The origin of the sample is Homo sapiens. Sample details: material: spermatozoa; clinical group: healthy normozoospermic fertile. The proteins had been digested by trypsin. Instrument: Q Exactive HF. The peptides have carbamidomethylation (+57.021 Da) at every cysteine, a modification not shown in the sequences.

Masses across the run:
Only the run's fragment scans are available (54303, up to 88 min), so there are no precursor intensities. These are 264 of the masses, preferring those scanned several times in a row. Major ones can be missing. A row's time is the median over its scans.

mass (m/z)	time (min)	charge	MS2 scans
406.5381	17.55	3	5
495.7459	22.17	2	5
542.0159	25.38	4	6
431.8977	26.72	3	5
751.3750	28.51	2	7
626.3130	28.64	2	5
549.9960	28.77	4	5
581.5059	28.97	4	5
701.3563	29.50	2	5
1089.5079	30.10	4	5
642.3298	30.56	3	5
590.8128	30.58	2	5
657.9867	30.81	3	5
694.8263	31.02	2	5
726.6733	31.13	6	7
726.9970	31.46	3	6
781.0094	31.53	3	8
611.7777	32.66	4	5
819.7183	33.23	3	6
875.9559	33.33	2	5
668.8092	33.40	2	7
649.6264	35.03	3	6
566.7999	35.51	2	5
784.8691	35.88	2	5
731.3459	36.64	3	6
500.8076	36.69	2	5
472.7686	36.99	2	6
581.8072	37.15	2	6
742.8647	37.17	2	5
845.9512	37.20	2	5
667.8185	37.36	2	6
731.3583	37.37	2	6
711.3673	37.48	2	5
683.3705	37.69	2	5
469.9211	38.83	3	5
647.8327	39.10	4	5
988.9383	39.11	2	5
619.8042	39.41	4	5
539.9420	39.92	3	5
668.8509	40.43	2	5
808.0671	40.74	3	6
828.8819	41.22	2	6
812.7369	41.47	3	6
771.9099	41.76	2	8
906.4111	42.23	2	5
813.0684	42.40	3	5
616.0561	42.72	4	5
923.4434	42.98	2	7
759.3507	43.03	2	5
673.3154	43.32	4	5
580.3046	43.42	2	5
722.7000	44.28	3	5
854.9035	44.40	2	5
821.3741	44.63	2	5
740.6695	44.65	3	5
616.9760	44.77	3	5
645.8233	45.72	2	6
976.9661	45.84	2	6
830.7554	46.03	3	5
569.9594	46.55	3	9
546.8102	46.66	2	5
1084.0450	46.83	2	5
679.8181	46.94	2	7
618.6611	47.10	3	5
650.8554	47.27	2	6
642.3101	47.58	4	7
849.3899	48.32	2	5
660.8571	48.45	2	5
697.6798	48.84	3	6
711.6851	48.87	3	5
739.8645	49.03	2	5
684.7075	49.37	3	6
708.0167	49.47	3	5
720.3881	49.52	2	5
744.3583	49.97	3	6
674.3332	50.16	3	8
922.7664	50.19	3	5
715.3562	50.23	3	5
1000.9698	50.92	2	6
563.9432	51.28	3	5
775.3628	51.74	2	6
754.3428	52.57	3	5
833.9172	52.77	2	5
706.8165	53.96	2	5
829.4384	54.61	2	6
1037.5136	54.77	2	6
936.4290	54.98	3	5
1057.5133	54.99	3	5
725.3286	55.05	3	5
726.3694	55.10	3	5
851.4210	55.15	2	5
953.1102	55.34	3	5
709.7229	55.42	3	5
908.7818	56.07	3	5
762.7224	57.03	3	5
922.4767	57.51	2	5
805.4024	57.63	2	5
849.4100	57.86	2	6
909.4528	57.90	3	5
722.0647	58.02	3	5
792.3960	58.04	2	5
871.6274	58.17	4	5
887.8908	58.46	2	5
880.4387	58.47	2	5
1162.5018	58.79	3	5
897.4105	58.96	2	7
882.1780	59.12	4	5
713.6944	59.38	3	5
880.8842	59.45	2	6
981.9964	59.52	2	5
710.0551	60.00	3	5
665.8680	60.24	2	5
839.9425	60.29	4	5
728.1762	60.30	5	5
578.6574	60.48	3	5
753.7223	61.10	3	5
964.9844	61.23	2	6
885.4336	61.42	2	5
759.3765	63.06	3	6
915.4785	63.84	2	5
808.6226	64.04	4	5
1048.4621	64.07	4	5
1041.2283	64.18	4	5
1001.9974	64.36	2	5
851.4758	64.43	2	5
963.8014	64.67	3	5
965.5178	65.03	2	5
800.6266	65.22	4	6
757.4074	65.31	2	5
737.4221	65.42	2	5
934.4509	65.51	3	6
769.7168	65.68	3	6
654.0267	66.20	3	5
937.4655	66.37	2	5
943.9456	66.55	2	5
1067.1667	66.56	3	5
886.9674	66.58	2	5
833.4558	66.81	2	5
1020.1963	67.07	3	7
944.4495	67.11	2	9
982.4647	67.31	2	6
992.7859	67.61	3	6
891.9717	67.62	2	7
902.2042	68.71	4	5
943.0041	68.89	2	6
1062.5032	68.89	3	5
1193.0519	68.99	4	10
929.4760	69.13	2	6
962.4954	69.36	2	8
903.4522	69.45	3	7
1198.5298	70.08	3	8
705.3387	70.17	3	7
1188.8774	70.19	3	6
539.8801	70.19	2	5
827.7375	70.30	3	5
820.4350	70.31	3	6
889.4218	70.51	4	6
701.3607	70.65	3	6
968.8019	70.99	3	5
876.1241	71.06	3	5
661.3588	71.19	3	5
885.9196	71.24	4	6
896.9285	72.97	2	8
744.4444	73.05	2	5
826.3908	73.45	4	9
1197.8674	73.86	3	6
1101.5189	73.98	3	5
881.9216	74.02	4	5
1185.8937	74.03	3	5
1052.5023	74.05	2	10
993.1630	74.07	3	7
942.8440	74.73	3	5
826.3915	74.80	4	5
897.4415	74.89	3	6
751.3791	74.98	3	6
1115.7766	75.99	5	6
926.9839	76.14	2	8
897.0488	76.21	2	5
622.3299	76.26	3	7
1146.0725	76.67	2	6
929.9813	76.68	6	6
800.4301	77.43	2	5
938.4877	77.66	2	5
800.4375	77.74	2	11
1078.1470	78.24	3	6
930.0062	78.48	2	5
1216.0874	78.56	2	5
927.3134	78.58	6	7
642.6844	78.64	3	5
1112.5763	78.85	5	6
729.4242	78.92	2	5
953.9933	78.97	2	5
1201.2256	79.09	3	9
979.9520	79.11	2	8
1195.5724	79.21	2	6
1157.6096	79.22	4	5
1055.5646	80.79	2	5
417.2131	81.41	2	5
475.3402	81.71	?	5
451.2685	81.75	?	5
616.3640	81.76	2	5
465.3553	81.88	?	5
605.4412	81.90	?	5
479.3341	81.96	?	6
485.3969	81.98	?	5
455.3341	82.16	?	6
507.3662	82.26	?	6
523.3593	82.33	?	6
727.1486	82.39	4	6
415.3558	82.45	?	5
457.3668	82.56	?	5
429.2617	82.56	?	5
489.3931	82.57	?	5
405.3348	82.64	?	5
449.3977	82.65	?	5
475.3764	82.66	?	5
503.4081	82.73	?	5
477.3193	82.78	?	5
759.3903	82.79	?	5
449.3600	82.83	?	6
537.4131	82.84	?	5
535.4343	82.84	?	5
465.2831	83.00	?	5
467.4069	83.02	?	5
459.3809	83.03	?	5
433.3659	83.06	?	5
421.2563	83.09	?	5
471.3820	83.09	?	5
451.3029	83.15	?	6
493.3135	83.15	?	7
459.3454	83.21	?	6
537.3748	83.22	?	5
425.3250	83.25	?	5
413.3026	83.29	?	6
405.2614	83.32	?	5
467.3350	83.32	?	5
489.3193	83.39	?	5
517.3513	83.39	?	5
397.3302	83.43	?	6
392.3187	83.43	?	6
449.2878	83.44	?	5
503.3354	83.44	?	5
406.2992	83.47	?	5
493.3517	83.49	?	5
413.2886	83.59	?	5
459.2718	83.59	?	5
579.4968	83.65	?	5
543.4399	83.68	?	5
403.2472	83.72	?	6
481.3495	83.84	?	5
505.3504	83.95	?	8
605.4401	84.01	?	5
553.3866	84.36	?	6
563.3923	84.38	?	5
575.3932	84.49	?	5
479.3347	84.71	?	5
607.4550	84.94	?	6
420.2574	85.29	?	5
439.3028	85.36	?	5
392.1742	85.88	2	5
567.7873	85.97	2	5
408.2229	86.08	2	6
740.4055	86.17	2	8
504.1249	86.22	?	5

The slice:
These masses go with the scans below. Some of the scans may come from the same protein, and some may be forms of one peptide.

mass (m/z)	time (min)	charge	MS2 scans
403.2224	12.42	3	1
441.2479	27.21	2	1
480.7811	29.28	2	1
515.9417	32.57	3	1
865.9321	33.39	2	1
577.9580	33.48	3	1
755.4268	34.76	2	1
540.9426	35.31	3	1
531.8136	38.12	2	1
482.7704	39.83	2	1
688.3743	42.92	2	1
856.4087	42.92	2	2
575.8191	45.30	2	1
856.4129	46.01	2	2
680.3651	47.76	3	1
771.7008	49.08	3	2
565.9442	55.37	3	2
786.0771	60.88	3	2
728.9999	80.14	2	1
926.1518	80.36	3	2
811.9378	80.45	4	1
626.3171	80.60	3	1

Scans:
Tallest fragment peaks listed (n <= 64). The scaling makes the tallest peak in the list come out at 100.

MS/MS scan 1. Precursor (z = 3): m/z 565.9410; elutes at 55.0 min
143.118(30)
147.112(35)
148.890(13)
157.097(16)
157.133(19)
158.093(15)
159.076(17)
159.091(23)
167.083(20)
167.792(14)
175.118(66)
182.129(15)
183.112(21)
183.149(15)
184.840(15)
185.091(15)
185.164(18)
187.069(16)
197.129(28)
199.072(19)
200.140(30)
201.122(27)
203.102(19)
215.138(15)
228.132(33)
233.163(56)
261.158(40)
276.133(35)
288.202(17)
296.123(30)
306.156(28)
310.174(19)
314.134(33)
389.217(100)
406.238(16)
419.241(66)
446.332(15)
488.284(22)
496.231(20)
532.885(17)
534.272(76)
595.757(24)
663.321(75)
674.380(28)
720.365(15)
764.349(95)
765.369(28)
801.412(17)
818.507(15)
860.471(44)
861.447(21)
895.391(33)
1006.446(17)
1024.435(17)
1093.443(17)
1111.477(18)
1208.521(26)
Fragment matches: y1 175.118; y2 306.156; y3 419.241; y4 534.272; y6 764.349; y7 895.391; y8 1024.435; y9 1111.477; y10 1208.521; b2 261.158; b3 389.217; b4 488.284; b7 801.412; y1-NH3 158.093; y9-H2O 1093.443; y10-H2O++ 595.757; a2 233.163; PS-CO internal 157.097; PS internal 185.091; VP internal 197.129; QV-CO internal 200.140; QV internal 228.132; FQ internal 276.133; PSE-H2O internal 296.123; PSE internal 314.134
Interpretation: IFQVPSEMTEDIMR [0.99]
Source protein: Spermatogenesis-associated protein 19, mitochondrial (SPATA19, Q7Z5L4)

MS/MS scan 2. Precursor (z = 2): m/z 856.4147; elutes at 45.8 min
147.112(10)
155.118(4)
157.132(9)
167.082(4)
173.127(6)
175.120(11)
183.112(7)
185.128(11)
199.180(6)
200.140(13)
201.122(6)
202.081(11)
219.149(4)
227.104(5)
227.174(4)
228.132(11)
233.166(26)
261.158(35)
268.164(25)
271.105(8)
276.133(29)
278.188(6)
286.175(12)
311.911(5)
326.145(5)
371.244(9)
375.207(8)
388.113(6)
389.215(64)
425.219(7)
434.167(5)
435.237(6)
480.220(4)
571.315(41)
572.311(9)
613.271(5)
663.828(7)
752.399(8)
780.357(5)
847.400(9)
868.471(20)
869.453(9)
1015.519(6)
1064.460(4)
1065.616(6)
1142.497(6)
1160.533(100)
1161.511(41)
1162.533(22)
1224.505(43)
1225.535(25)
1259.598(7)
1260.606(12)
Relative to scan 1, this peptide measures about 16.01 Da heavier. Recurring here: scan 1's b2, b3 and y1. Moved by the same mass: that scan's y6 to 780.357.
Fragment matches: y1 175.120; y3 435.237; y6 780.357; y10 1224.505; b2 261.158; b3 389.215; b10 1162.533; a2 233.166; p-H2O++ 847.400
Interpretation: IFQVPSEMTEDIM[Oxidation]R [0.90]
Source protein: Spermatogenesis-associated protein 19, mitochondrial (SPATA19, Q7Z5L4)

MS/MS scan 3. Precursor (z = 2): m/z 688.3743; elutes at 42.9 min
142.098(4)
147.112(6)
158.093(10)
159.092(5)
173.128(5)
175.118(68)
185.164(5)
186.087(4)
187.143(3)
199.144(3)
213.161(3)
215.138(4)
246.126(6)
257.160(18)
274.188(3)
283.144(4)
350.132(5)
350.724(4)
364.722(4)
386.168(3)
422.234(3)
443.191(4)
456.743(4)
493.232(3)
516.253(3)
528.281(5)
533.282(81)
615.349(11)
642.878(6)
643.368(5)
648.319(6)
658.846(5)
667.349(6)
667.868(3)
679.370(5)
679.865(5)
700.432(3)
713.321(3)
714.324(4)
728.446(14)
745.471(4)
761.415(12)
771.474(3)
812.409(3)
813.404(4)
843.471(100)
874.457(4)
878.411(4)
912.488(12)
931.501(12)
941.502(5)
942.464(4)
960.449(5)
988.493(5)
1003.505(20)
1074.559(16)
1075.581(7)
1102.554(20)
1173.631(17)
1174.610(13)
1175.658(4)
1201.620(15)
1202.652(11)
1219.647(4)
Fragment matches: no assignments
Interpretation: no peptide assigned

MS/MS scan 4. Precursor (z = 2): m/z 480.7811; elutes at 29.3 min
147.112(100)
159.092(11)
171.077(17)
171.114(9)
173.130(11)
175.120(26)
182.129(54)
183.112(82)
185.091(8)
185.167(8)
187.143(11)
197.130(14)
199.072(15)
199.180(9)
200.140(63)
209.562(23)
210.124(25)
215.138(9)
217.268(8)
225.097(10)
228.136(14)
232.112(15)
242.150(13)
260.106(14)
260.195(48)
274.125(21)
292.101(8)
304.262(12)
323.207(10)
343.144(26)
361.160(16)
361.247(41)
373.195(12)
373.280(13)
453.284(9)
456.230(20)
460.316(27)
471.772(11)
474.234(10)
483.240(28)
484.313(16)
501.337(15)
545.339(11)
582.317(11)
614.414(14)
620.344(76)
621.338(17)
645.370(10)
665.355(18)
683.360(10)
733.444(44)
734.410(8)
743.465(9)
Fragment matches: y1 147.112; y2 260.195; y3 361.247; y4 460.316; y5 620.344; b2 228.136; b2-H2O 210.124; b3-H2O 323.207; b4-H2O 483.240; b5-H2O 582.317; b6-H2O 683.360; a2 200.140; p-H2O++ 471.772; TL-CO internal 187.143; TL-H2O internal 197.130; TL internal 215.138; CV-CO internal 232.112; CV internal 260.106; IC internal 274.125
Interpretation: QVICVTLK [0.99]
Source protein: Parkin coregulated gene protein (PACRG, Q96M98)

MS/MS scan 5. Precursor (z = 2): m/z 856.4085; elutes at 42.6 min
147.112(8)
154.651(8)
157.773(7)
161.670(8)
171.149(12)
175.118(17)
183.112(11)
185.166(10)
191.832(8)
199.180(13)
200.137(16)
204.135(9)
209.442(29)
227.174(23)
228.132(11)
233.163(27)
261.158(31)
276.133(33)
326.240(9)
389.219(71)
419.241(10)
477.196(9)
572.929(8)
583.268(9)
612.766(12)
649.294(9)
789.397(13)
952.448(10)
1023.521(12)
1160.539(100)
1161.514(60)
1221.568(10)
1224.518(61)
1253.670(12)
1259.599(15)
The same precursor as scan 2, but 3 min earlier. A modification may sit on another residue here, which would move the fragments between the two sites. Shared peaks include scan 2's b2, b3, y1 and y10.
Fragment matches: y1 175.118; y3 419.241; y10 1224.518; y10++ 612.766; b2 261.158; b3 389.219; b10-NH3 1161.514; a2 233.163; QV-CO internal 200.137; QV internal 228.132; FQ internal 276.133
Interpretation: IFQVPSEM[Oxidation]TEDIMR [0.90]
Source protein: Spermatogenesis-associated protein 19, mitochondrial (SPATA19, Q7Z5L4)

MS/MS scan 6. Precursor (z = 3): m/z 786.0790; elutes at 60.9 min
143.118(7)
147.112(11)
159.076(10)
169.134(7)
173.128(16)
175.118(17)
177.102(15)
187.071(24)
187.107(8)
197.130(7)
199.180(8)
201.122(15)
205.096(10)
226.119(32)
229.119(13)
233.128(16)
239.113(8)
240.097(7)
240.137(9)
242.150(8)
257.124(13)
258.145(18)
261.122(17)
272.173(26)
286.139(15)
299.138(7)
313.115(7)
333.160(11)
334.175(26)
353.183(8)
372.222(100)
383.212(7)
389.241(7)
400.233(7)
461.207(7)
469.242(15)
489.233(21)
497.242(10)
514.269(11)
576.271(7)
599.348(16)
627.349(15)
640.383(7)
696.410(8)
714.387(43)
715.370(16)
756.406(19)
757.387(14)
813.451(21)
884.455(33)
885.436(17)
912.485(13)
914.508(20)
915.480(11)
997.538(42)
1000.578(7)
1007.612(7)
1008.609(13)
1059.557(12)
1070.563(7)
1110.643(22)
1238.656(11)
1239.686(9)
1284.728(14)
Fragment matches: y1 147.112; y3 372.222; y6 599.348; y7 714.387; y8 813.451; y9 914.508; y11 1070.563; y13 1284.728; b3 334.175; b4 497.242; y2-NH3 258.145; b5-H2O 576.271; a2 143.118; a4 469.242; PYID internal 489.233
Interpretation: LGYYPYIDSITGVTVN[Deamidated]GGIPQK [0.90]
Source protein: Hyaluronidase PH-20 (SPAM1, P38567)

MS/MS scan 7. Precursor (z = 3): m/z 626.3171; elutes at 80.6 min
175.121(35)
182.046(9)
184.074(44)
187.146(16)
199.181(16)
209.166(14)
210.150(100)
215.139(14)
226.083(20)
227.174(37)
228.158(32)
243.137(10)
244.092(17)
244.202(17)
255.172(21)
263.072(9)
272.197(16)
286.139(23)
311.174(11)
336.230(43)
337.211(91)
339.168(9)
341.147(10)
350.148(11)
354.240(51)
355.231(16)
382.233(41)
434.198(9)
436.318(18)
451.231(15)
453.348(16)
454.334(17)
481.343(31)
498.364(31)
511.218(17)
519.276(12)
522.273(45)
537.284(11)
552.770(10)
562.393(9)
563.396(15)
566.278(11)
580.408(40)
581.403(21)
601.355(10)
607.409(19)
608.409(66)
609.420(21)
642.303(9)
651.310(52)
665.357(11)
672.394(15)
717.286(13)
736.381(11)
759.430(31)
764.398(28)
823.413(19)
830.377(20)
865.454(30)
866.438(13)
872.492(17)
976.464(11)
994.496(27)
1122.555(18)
Fragment matches: y1 175.121; y3 451.231; y4 522.273; y5 651.310; y6 764.398; y7 865.454; y8 994.496; y9 1122.555; b2 244.092; b6 642.303; y3-NH3 434.198; y8-H2O 976.464; y9-H2O++ 552.770; b2-H2O 226.083; b3-H2O 339.168; b5-H2O 511.218; b8-NH3 866.438
Interpretation: ENIGDLIQETLEAFER [0.99]
Source protein: Parkin coregulated gene protein (PACRG, Q96M98)

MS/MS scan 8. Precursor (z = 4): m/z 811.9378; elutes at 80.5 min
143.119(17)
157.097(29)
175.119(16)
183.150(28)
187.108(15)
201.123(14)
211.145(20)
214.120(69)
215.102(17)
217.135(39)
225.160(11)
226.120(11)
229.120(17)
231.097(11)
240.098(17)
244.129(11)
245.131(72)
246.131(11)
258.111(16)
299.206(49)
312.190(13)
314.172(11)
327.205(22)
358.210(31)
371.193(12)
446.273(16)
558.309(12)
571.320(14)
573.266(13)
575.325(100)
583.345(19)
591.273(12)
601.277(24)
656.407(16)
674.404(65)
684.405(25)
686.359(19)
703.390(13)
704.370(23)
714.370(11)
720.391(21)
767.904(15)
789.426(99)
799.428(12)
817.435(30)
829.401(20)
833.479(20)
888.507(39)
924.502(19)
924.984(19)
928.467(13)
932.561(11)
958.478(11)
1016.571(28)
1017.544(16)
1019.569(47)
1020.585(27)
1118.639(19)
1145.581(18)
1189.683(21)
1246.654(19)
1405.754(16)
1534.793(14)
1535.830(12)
Fragment matches: y3 446.273; y4 583.345; y5 720.391; y6 833.479; y7 932.561; y8 1019.569; y9 1118.639; y10 1189.683; y12 1405.754; y12++ 703.390; y13 1534.793; y13++ 767.904; y14++ 817.435; y16++ 924.502; b2 157.097; b3 214.120; b4 327.205; b6 571.320; b7 684.405; y28-H2O++ 1535.830; a4 299.206; PIT internal 312.190; DVV internal 314.172; LPF internal 358.210
Interpretation: GVGLPFLPITSSDIDVVESEAVSVLHHWLK [0.99]
Source protein: Spermatogenesis-associated protein 19, mitochondrial (SPATA19, Q7Z5L4)
Another precursor seems to contribute: AATFEALLEQLTEQVDVPFGVR/3 at m/z 811.76, with y1 175.119; b3 244.129; y5 575.325; b6 591.273; y7 789.426

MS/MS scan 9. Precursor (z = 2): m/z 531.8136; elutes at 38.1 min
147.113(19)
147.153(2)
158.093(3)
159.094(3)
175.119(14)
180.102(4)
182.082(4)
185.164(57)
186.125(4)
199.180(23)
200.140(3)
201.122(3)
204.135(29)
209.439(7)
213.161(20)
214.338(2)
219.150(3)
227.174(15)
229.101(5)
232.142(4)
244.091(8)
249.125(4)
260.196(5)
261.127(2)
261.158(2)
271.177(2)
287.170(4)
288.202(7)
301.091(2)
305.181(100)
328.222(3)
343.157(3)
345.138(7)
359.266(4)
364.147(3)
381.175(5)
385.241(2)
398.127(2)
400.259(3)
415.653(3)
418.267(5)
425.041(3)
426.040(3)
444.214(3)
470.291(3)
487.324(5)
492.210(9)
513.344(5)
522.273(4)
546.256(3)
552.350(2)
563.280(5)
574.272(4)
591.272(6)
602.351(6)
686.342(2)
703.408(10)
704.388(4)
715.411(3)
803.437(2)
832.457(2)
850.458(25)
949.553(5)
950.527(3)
Fragment matches: y1 147.113; y2 260.196; y3 359.266; y4 487.324; y5 602.351; y6 703.408; y7 850.458; y8 949.553; b2 213.161; b7 803.437; y4-NH3 470.291; y7-H2O 832.457; b6-H2O 686.342; a2 185.164; FTDQ internal 492.210
Interpretation: IVFTDQVLK [0.99]
Source protein: Hyaluronidase PH-20 (SPAM1, P38567)

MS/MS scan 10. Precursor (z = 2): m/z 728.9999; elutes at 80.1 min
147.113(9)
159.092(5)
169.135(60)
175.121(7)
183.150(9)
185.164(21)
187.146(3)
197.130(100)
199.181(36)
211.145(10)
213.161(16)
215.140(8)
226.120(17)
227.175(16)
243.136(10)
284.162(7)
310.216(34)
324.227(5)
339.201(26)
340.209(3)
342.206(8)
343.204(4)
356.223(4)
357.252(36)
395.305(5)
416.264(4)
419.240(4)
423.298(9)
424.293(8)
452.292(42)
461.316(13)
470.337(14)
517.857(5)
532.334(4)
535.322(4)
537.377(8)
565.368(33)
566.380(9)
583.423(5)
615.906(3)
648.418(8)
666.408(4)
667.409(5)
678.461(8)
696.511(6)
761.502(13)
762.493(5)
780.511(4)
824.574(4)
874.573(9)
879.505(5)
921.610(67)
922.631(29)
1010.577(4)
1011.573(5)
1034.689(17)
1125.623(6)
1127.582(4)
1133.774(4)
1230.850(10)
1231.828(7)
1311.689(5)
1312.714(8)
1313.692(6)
Fragment matches: y1 147.113; y3 357.252; y4 470.337; y5 583.423; y6 696.511; y7 824.574; y8 921.610; y8++ 461.316; y9 1034.689; y9++ 517.857; y10 1133.774; y11 1230.850; y11++ 615.906; b2 227.175; b3 324.227; b4 423.298; b7 761.502; b8 874.573; a2 199.181; a4 395.305; LPV internal 310.216; LPQL internal 452.292
Interpretation: ILPVLPQLIIPIK [0.99]
Source protein: Parkin coregulated gene protein (PACRG, Q96M98)

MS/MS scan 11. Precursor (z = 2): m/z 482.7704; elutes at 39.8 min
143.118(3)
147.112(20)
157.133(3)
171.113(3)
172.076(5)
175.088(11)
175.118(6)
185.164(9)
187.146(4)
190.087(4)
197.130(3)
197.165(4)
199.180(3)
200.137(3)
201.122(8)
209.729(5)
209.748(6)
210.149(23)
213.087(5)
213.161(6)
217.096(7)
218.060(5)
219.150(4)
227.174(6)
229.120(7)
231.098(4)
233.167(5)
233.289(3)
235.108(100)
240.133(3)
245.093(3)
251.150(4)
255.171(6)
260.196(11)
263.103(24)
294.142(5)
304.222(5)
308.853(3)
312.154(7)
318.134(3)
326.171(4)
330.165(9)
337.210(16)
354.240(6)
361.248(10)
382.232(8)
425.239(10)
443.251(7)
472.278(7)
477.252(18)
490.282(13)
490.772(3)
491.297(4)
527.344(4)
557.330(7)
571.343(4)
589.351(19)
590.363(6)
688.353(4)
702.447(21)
Fragment matches: y1 147.112; y2 260.196; y3 361.248; y4 490.282; y5 589.351; y6 702.447; b2 263.103; y4-H2O 472.278; y5-H2O 571.343; b2-H2O 245.093; a2 235.108; LV-CO internal 185.164; VE-CO internal 201.122; ET-H2O internal 213.087; LV internal 213.161; VE internal 229.120; ET internal 231.098; VET-H2O internal 312.154; VET internal 330.165; LVET internal 443.251
Interpretation: DFLVETIK [0.99]
Source protein: Hyaluronidase PH-20 (SPAM1, P38567)

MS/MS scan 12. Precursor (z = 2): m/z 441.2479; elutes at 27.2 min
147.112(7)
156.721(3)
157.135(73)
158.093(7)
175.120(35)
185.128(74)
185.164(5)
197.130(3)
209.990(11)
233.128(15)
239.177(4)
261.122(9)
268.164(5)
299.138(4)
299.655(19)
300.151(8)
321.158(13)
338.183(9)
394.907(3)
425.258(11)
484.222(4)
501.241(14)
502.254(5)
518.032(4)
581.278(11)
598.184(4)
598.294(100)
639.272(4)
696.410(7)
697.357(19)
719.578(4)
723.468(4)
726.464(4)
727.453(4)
Fragment matches: y1 175.120; y2 338.183; y3 501.241; y4 598.294; y4++ 299.655; y5 697.357; b2 185.128; y1-NH3 158.093; y2-NH3 321.158; y3-NH3 484.222; y4-NH3 581.278; a2 157.135; VP internal 197.130; PY-CO internal 233.128; PY internal 261.122
Interpretation: ALVPYYR [0.99]
Source protein: Parkin coregulated gene protein (PACRG, Q96M98) (or a close relative)

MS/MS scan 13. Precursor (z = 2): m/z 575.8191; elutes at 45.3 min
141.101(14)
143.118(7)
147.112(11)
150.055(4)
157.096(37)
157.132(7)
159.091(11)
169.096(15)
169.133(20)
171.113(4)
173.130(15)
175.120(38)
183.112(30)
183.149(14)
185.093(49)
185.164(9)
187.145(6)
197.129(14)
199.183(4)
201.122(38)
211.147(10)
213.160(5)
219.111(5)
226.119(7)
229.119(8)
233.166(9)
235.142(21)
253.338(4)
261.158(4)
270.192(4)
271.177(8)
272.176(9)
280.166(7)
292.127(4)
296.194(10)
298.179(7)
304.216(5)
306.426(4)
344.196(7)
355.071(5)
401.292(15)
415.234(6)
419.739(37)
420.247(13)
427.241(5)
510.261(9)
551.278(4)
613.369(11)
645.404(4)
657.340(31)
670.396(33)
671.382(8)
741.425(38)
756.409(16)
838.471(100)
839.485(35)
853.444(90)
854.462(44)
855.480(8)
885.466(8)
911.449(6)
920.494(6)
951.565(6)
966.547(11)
Fragment matches: y1 175.120; y5 657.340; y6 756.409; y8 966.547; b2 185.093; b3 298.179; b3-H2O 280.166; a2 157.096; PVF internal 344.196; PVFA internal 415.234
Interpretation: SPLPVFAYTR [0.99]
Source protein: Hyaluronidase PH-20 (SPAM1, P38567)
Another precursor seems to contribute: VTLPAGPDILR/2 at m/z 576.34, with b2 201.122; y3 401.292; y5 613.369; y6 670.396; y7 741.425; y9 951.565

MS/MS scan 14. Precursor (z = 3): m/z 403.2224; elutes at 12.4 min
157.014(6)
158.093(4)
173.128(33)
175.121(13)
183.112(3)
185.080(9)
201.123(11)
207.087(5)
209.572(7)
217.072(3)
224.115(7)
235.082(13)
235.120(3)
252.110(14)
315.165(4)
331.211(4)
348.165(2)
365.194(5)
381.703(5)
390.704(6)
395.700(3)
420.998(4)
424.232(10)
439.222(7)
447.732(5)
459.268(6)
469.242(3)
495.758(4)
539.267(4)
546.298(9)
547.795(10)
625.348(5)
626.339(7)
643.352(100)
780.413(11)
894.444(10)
Fragment matches: y1 175.121; y3 331.211; y4 459.268; y5 546.298; y6 643.352; y7 780.413; y7++ 390.704; y8 894.444; y8++ 447.732; y10++ 547.795; b2 201.123; b8++ 439.222; y1-NH3 158.093; y6-H2O 625.348; y7-H2O++ 381.703; y9-NH3++ 495.758; y10-NH3++ 539.267; b2-H2O 183.112; a2 173.128; NH-CO internal 224.115; HP internal 235.120; NH internal 252.110; SIN internal 315.165; INH internal 365.194; PSQGV internal 469.242
Interpretation: LSINHPSQGVR [0.99]
Source protein: Spermatogenesis-associated protein 19, mitochondrial (SPATA19, Q7Z5L4)

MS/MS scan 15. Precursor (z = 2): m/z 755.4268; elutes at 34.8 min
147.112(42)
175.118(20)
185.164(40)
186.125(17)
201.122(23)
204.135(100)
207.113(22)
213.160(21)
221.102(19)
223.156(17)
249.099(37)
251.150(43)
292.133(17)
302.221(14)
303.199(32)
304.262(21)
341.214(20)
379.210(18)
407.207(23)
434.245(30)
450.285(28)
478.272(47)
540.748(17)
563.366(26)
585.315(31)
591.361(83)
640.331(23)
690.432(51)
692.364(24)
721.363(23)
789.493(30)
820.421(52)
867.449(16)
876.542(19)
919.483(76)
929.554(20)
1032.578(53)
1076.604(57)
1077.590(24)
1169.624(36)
Fragment matches: y1 147.112; y2 204.135; y3 303.199; y4 434.245; y7 721.363; y8 820.421; y9 919.483; y10 1032.578; y11 1169.624; y11++ 585.315; b2 213.160; b3 341.214; b4 478.272; b5 591.361; b6 690.432; b7 789.493; b8 876.542; b10 1076.604; y2-H2O 186.125; b9-H2O 929.554; a2 185.164; a5 563.366; HL-CO internal 223.156; HL internal 251.150; LQH internal 379.210
Interpretation: VLQHLVVSAEMVGK [0.99]
Source protein: Parkin coregulated gene protein (PACRG, Q96M98)

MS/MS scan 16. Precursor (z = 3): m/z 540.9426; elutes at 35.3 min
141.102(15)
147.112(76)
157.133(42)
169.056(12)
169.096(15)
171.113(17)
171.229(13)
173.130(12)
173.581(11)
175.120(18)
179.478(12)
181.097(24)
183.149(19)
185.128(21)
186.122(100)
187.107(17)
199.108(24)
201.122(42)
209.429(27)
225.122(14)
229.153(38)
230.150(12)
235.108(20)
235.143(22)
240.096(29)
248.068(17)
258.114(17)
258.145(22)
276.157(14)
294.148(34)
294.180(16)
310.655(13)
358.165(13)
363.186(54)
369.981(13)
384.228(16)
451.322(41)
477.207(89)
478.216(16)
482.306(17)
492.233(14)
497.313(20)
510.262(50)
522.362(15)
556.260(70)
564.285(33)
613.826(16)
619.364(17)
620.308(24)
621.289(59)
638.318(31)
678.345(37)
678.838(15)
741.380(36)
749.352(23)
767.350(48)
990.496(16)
Fragment matches: y1 147.112; y2 276.157; y3 363.186; y4 510.262; y5 638.318; y6 767.350; b2 186.122; b4 384.228; b5 497.313; b7 741.380; y2-H2O 258.145; y3-NH3++ 173.581; y5-H2O 620.308; y5-NH3 621.289; y5-H2O++ 310.655; y6-H2O 749.352; b2-NH3 169.096; LED internal 358.165; PTLED internal 556.260
Interpretation: GKPTLEDLEQFSEK [0.99]
Source protein: Hyaluronidase PH-20 (SPAM1, P38567)

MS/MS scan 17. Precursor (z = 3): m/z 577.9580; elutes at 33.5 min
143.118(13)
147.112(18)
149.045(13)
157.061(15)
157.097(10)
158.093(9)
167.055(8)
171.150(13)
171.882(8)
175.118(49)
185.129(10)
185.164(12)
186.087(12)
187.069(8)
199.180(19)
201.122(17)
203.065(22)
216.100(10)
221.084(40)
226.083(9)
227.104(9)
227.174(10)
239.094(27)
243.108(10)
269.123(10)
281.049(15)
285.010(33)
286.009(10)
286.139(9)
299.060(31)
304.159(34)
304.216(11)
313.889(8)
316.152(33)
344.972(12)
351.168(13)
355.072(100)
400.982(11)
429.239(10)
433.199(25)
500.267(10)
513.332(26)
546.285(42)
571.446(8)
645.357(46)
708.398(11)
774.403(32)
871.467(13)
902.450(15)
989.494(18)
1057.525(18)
Fragment matches: y1 175.118; y2 304.159; y3 433.199; y4 546.285; y5 645.357; y6 774.403; y7 902.450; y8 989.494; b2 203.065; b3 316.152; b4 429.239; b5 500.267; y1-NH3 158.093
Interpretation: SDLLANQSQEVLEER at M+1 [0.98]
Source protein: Spermatogenesis-associated protein 19, mitochondrial (SPATA19, Q7Z5L4)

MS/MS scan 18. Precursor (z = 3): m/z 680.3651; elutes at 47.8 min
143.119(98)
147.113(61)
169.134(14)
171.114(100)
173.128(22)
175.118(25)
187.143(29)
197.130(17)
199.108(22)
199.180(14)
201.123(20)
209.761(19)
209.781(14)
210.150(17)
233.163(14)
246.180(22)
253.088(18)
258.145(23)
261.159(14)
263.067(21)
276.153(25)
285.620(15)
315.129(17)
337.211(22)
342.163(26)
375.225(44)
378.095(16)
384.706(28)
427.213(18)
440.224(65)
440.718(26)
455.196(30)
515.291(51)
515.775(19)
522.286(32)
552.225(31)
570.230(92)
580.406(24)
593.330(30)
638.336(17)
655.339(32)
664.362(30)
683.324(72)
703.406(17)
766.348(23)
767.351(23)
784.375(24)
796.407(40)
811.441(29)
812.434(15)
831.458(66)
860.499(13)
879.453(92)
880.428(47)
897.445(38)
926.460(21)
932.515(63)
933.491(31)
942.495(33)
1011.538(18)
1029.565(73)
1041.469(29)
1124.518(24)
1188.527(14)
Fragment matches: y1 147.113; y2 246.180; y3 375.225; y6 703.406; y8 831.458; y9 932.515; y10 1029.565; y10++ 515.291; b4 455.196; b5 570.230; b5++ 285.620; b6 683.324; b6++ 342.163; b7 796.407; b8 897.445; y10-H2O 1011.538; b5-H2O 552.225; b8-H2O 879.453; b8-H2O++ 440.224; a4 427.213; PT-CO internal 171.114; PT internal 199.108
Interpretation: PGYHDIITIPTGATNIEVK [0.99]
Source protein: A disintegrin and metalloproteinase with thrombospondin motifs 1 (ADAMTS1, Q9UHI8)

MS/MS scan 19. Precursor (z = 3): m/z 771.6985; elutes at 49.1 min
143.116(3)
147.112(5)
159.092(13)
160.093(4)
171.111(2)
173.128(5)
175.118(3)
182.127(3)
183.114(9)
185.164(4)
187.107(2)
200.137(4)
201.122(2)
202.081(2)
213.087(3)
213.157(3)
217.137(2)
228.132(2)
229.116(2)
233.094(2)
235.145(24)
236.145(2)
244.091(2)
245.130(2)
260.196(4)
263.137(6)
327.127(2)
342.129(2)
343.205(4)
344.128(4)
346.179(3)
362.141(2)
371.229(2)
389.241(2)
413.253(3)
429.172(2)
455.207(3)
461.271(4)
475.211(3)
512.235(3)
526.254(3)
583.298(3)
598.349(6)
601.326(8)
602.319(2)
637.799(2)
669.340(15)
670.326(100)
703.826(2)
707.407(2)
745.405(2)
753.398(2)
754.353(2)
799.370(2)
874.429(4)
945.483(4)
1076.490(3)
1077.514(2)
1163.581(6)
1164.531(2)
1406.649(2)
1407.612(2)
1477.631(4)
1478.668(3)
Fragment matches: y1 147.112; y2 260.196; y5 461.271; y7 745.405; y8 874.429; y9 945.483; y13 1406.649; y13++ 703.826; b2 263.137; y12-NH3++ 637.799; b2-H2O 245.130; b4-H2O 475.211; a2 235.145
Interpretation: YVETMLVADQSMAEFHGSGLK [0.90]
Source protein: A disintegrin and metalloproteinase with thrombospondin motifs 1 (ADAMTS1, Q9UHI8)

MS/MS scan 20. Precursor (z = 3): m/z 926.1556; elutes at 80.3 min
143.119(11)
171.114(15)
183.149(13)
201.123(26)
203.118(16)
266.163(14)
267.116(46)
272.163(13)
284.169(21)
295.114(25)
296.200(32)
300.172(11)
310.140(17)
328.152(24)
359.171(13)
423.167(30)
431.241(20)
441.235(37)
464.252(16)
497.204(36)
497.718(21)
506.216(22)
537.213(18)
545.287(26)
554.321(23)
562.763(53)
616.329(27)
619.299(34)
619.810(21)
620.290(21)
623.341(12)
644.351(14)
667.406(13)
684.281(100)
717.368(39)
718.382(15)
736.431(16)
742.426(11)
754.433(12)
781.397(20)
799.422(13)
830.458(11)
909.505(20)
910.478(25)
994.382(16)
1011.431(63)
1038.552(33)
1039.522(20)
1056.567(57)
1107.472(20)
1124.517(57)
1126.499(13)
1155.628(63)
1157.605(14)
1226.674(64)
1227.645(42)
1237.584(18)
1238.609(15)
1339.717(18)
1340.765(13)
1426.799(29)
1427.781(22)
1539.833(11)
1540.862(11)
Fragment matches: y2 284.169; y3 431.241; y4 545.287; y5 616.329; y6 717.368; y7 830.458; y8++ 464.252; y9 1056.567; y10 1155.628; y11 1226.674; y12 1339.717; y14 1539.833; b2 295.114; b3 423.167; b4 537.213; b5 684.281; b8 1011.431; b9 1124.517; b10 1237.584; y2-H2O 266.163; y8-H2O 909.505; y8-NH3 910.478; y9-H2O 1038.552; y9-NH3 1039.522; b3-CH4SO 359.171; b8-NH3 994.382; b9-NH3 1107.472; a2 267.116; AV-CO internal 143.119; AV internal 171.114; LS internal 201.123; SLA internal 272.163; PTE-H2O internal 310.140; PTE internal 328.152; PTEL internal 441.235; PTELL internal 554.321; PTELLL internal 667.406
Interpretation: M[Oxidation]FQNFPTELLLSLAVEPLTANFHK [0.99]
Source protein: Gamma-glutamyl hydrolase (GGH, Q92820)

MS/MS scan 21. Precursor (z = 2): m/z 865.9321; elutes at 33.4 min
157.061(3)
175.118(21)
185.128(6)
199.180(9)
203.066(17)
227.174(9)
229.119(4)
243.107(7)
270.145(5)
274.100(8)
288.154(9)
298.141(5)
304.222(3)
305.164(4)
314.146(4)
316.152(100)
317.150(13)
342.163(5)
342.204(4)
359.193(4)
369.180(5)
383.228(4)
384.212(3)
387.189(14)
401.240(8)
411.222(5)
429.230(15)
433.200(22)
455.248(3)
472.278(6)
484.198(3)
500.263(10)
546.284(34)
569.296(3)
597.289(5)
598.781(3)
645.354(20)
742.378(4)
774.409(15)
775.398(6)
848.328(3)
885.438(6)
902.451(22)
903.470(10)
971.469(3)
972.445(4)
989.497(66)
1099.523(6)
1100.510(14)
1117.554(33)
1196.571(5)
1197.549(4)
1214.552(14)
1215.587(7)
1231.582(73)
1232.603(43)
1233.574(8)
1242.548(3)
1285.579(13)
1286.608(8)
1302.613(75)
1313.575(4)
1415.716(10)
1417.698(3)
Fragment matches: y1 175.118; y3 433.200; y4 546.284; y5 645.354; y6 774.409; y7 902.451; y8 989.497; y9 1117.554; y10 1231.582; y11 1302.613; y12 1415.716; b2 203.066; b3 316.152; b4 429.230; b5 500.263; b7 742.378; y7-NH3 885.438; y8-H2O 971.469; y8-NH3 972.445; y9-H2O 1099.523; y9-NH3 1100.510; y10-NH3 1214.552; y11-NH3 1285.579; b3-H2O 298.141; b4-H2O 411.222; b6-NH3 597.289; a3 288.154; a4 401.240; a5 472.278; LA internal 185.128; LL-CO internal 199.180; LL internal 227.174; DL internal 229.119; NQ internal 243.107; ANQ internal 314.146; DLL internal 342.204
Interpretation: SDLLANQSQEVLEER [0.99]
Source protein: Spermatogenesis-associated protein 19, mitochondrial (SPATA19, Q7Z5L4)

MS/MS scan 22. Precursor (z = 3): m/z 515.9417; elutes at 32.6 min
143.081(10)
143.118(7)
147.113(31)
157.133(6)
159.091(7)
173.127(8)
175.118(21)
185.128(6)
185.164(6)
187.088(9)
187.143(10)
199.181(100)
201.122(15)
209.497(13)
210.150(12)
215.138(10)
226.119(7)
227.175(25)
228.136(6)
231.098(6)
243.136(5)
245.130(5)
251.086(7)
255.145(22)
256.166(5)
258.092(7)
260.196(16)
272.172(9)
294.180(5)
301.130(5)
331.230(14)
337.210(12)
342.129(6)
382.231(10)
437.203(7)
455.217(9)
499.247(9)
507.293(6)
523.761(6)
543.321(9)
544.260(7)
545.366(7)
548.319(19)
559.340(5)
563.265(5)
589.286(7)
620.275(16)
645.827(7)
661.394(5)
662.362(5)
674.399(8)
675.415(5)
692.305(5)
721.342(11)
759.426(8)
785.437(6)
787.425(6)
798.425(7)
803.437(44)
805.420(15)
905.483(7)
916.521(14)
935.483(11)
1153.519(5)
Fragment matches: y1 147.113; y2 294.180; y4 507.293; y6 798.425; y7 935.483; y9++ 589.286; y10++ 645.827; b2 143.081; b3 256.166; y8-NH3++ 523.761
Interpretation: AALLNQHYQVNFK [0.90]
Source protein: Bifunctional glutamate/proline--tRNA ligase (EPRS1, P07814)

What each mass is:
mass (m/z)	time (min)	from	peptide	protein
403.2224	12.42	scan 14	LSINHPSQGVR	SPATA19
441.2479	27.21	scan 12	ALVPYYR	PACRG (or a close relative)
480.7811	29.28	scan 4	QVICVTLK	PACRG
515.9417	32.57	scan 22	AALLNQHYQVNFK	EPRS1
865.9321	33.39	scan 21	SDLLANQSQEVLEER	SPATA19
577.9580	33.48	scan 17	SDLLANQSQEVLEER at M+1	SPATA19
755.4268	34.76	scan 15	VLQHLVVSAEMVGK	PACRG
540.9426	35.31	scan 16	GKPTLEDLEQFSEK	SPAM1
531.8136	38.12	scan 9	IVFTDQVLK	SPAM1
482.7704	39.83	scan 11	DFLVETIK	SPAM1
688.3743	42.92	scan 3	not assigned	-
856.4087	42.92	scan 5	IFQVPSEM[Oxidation]TEDIMR	SPATA19
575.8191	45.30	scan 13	SPLPVFAYTR	SPAM1
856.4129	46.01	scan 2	IFQVPSEMTEDIM[Oxidation]R	SPATA19
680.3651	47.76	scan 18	PGYHDIITIPTGATNIEVK	ADAMTS1
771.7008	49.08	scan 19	YVETMLVADQSMAEFHGSGLK	ADAMTS1
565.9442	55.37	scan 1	IFQVPSEMTEDIMR	SPATA19
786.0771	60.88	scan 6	LGYYPYIDSITGVTVN[Deamidated]GGIPQK	SPAM1
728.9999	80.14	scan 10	ILPVLPQLIIPIK	PACRG
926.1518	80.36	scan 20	M[Oxidation]FQNFPTELLLSLAVEPLTANFHK	GGH
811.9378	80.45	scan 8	GVGLPFLPITSSDIDVVESEAVSVLHHWLK	SPATA19
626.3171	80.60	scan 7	ENIGDLIQETLEAFER	PACRG

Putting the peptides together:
- Scans 1, 2, 5, 8, 14, 17 and 21: 4 peptides of Spermatogenesis-associated protein 19, mitochondrial (SPATA19, Q7Z5L4). These scans cover residues 15-44, 58-68, 97-111 and 124-137 of its 167 residues.
- Scans 4, 7, 10, 12 and 15: 5 peptides of Parkin coregulated gene protein (PACRG, Q96M98). These scans cover residues 142-154, 163-191 and 258-273 of its 296 residues. 1 of the peptides could also come from a close relative.
- Scans 6, 9, 11, 13 and 16: 5 peptides of Hyaluronidase PH-20 (SPAM1, P38567). These scans cover residues 96-117, 198-205, 296-314 and 419-432 of its 509 residues.
- Scans 18 and 19: 2 peptides of A disintegrin and metalloproteinase with thrombospondin motifs 1 (ADAMTS1, Q9UHI8). These scans cover residues 259-279 and 736-754 of its 967 residues.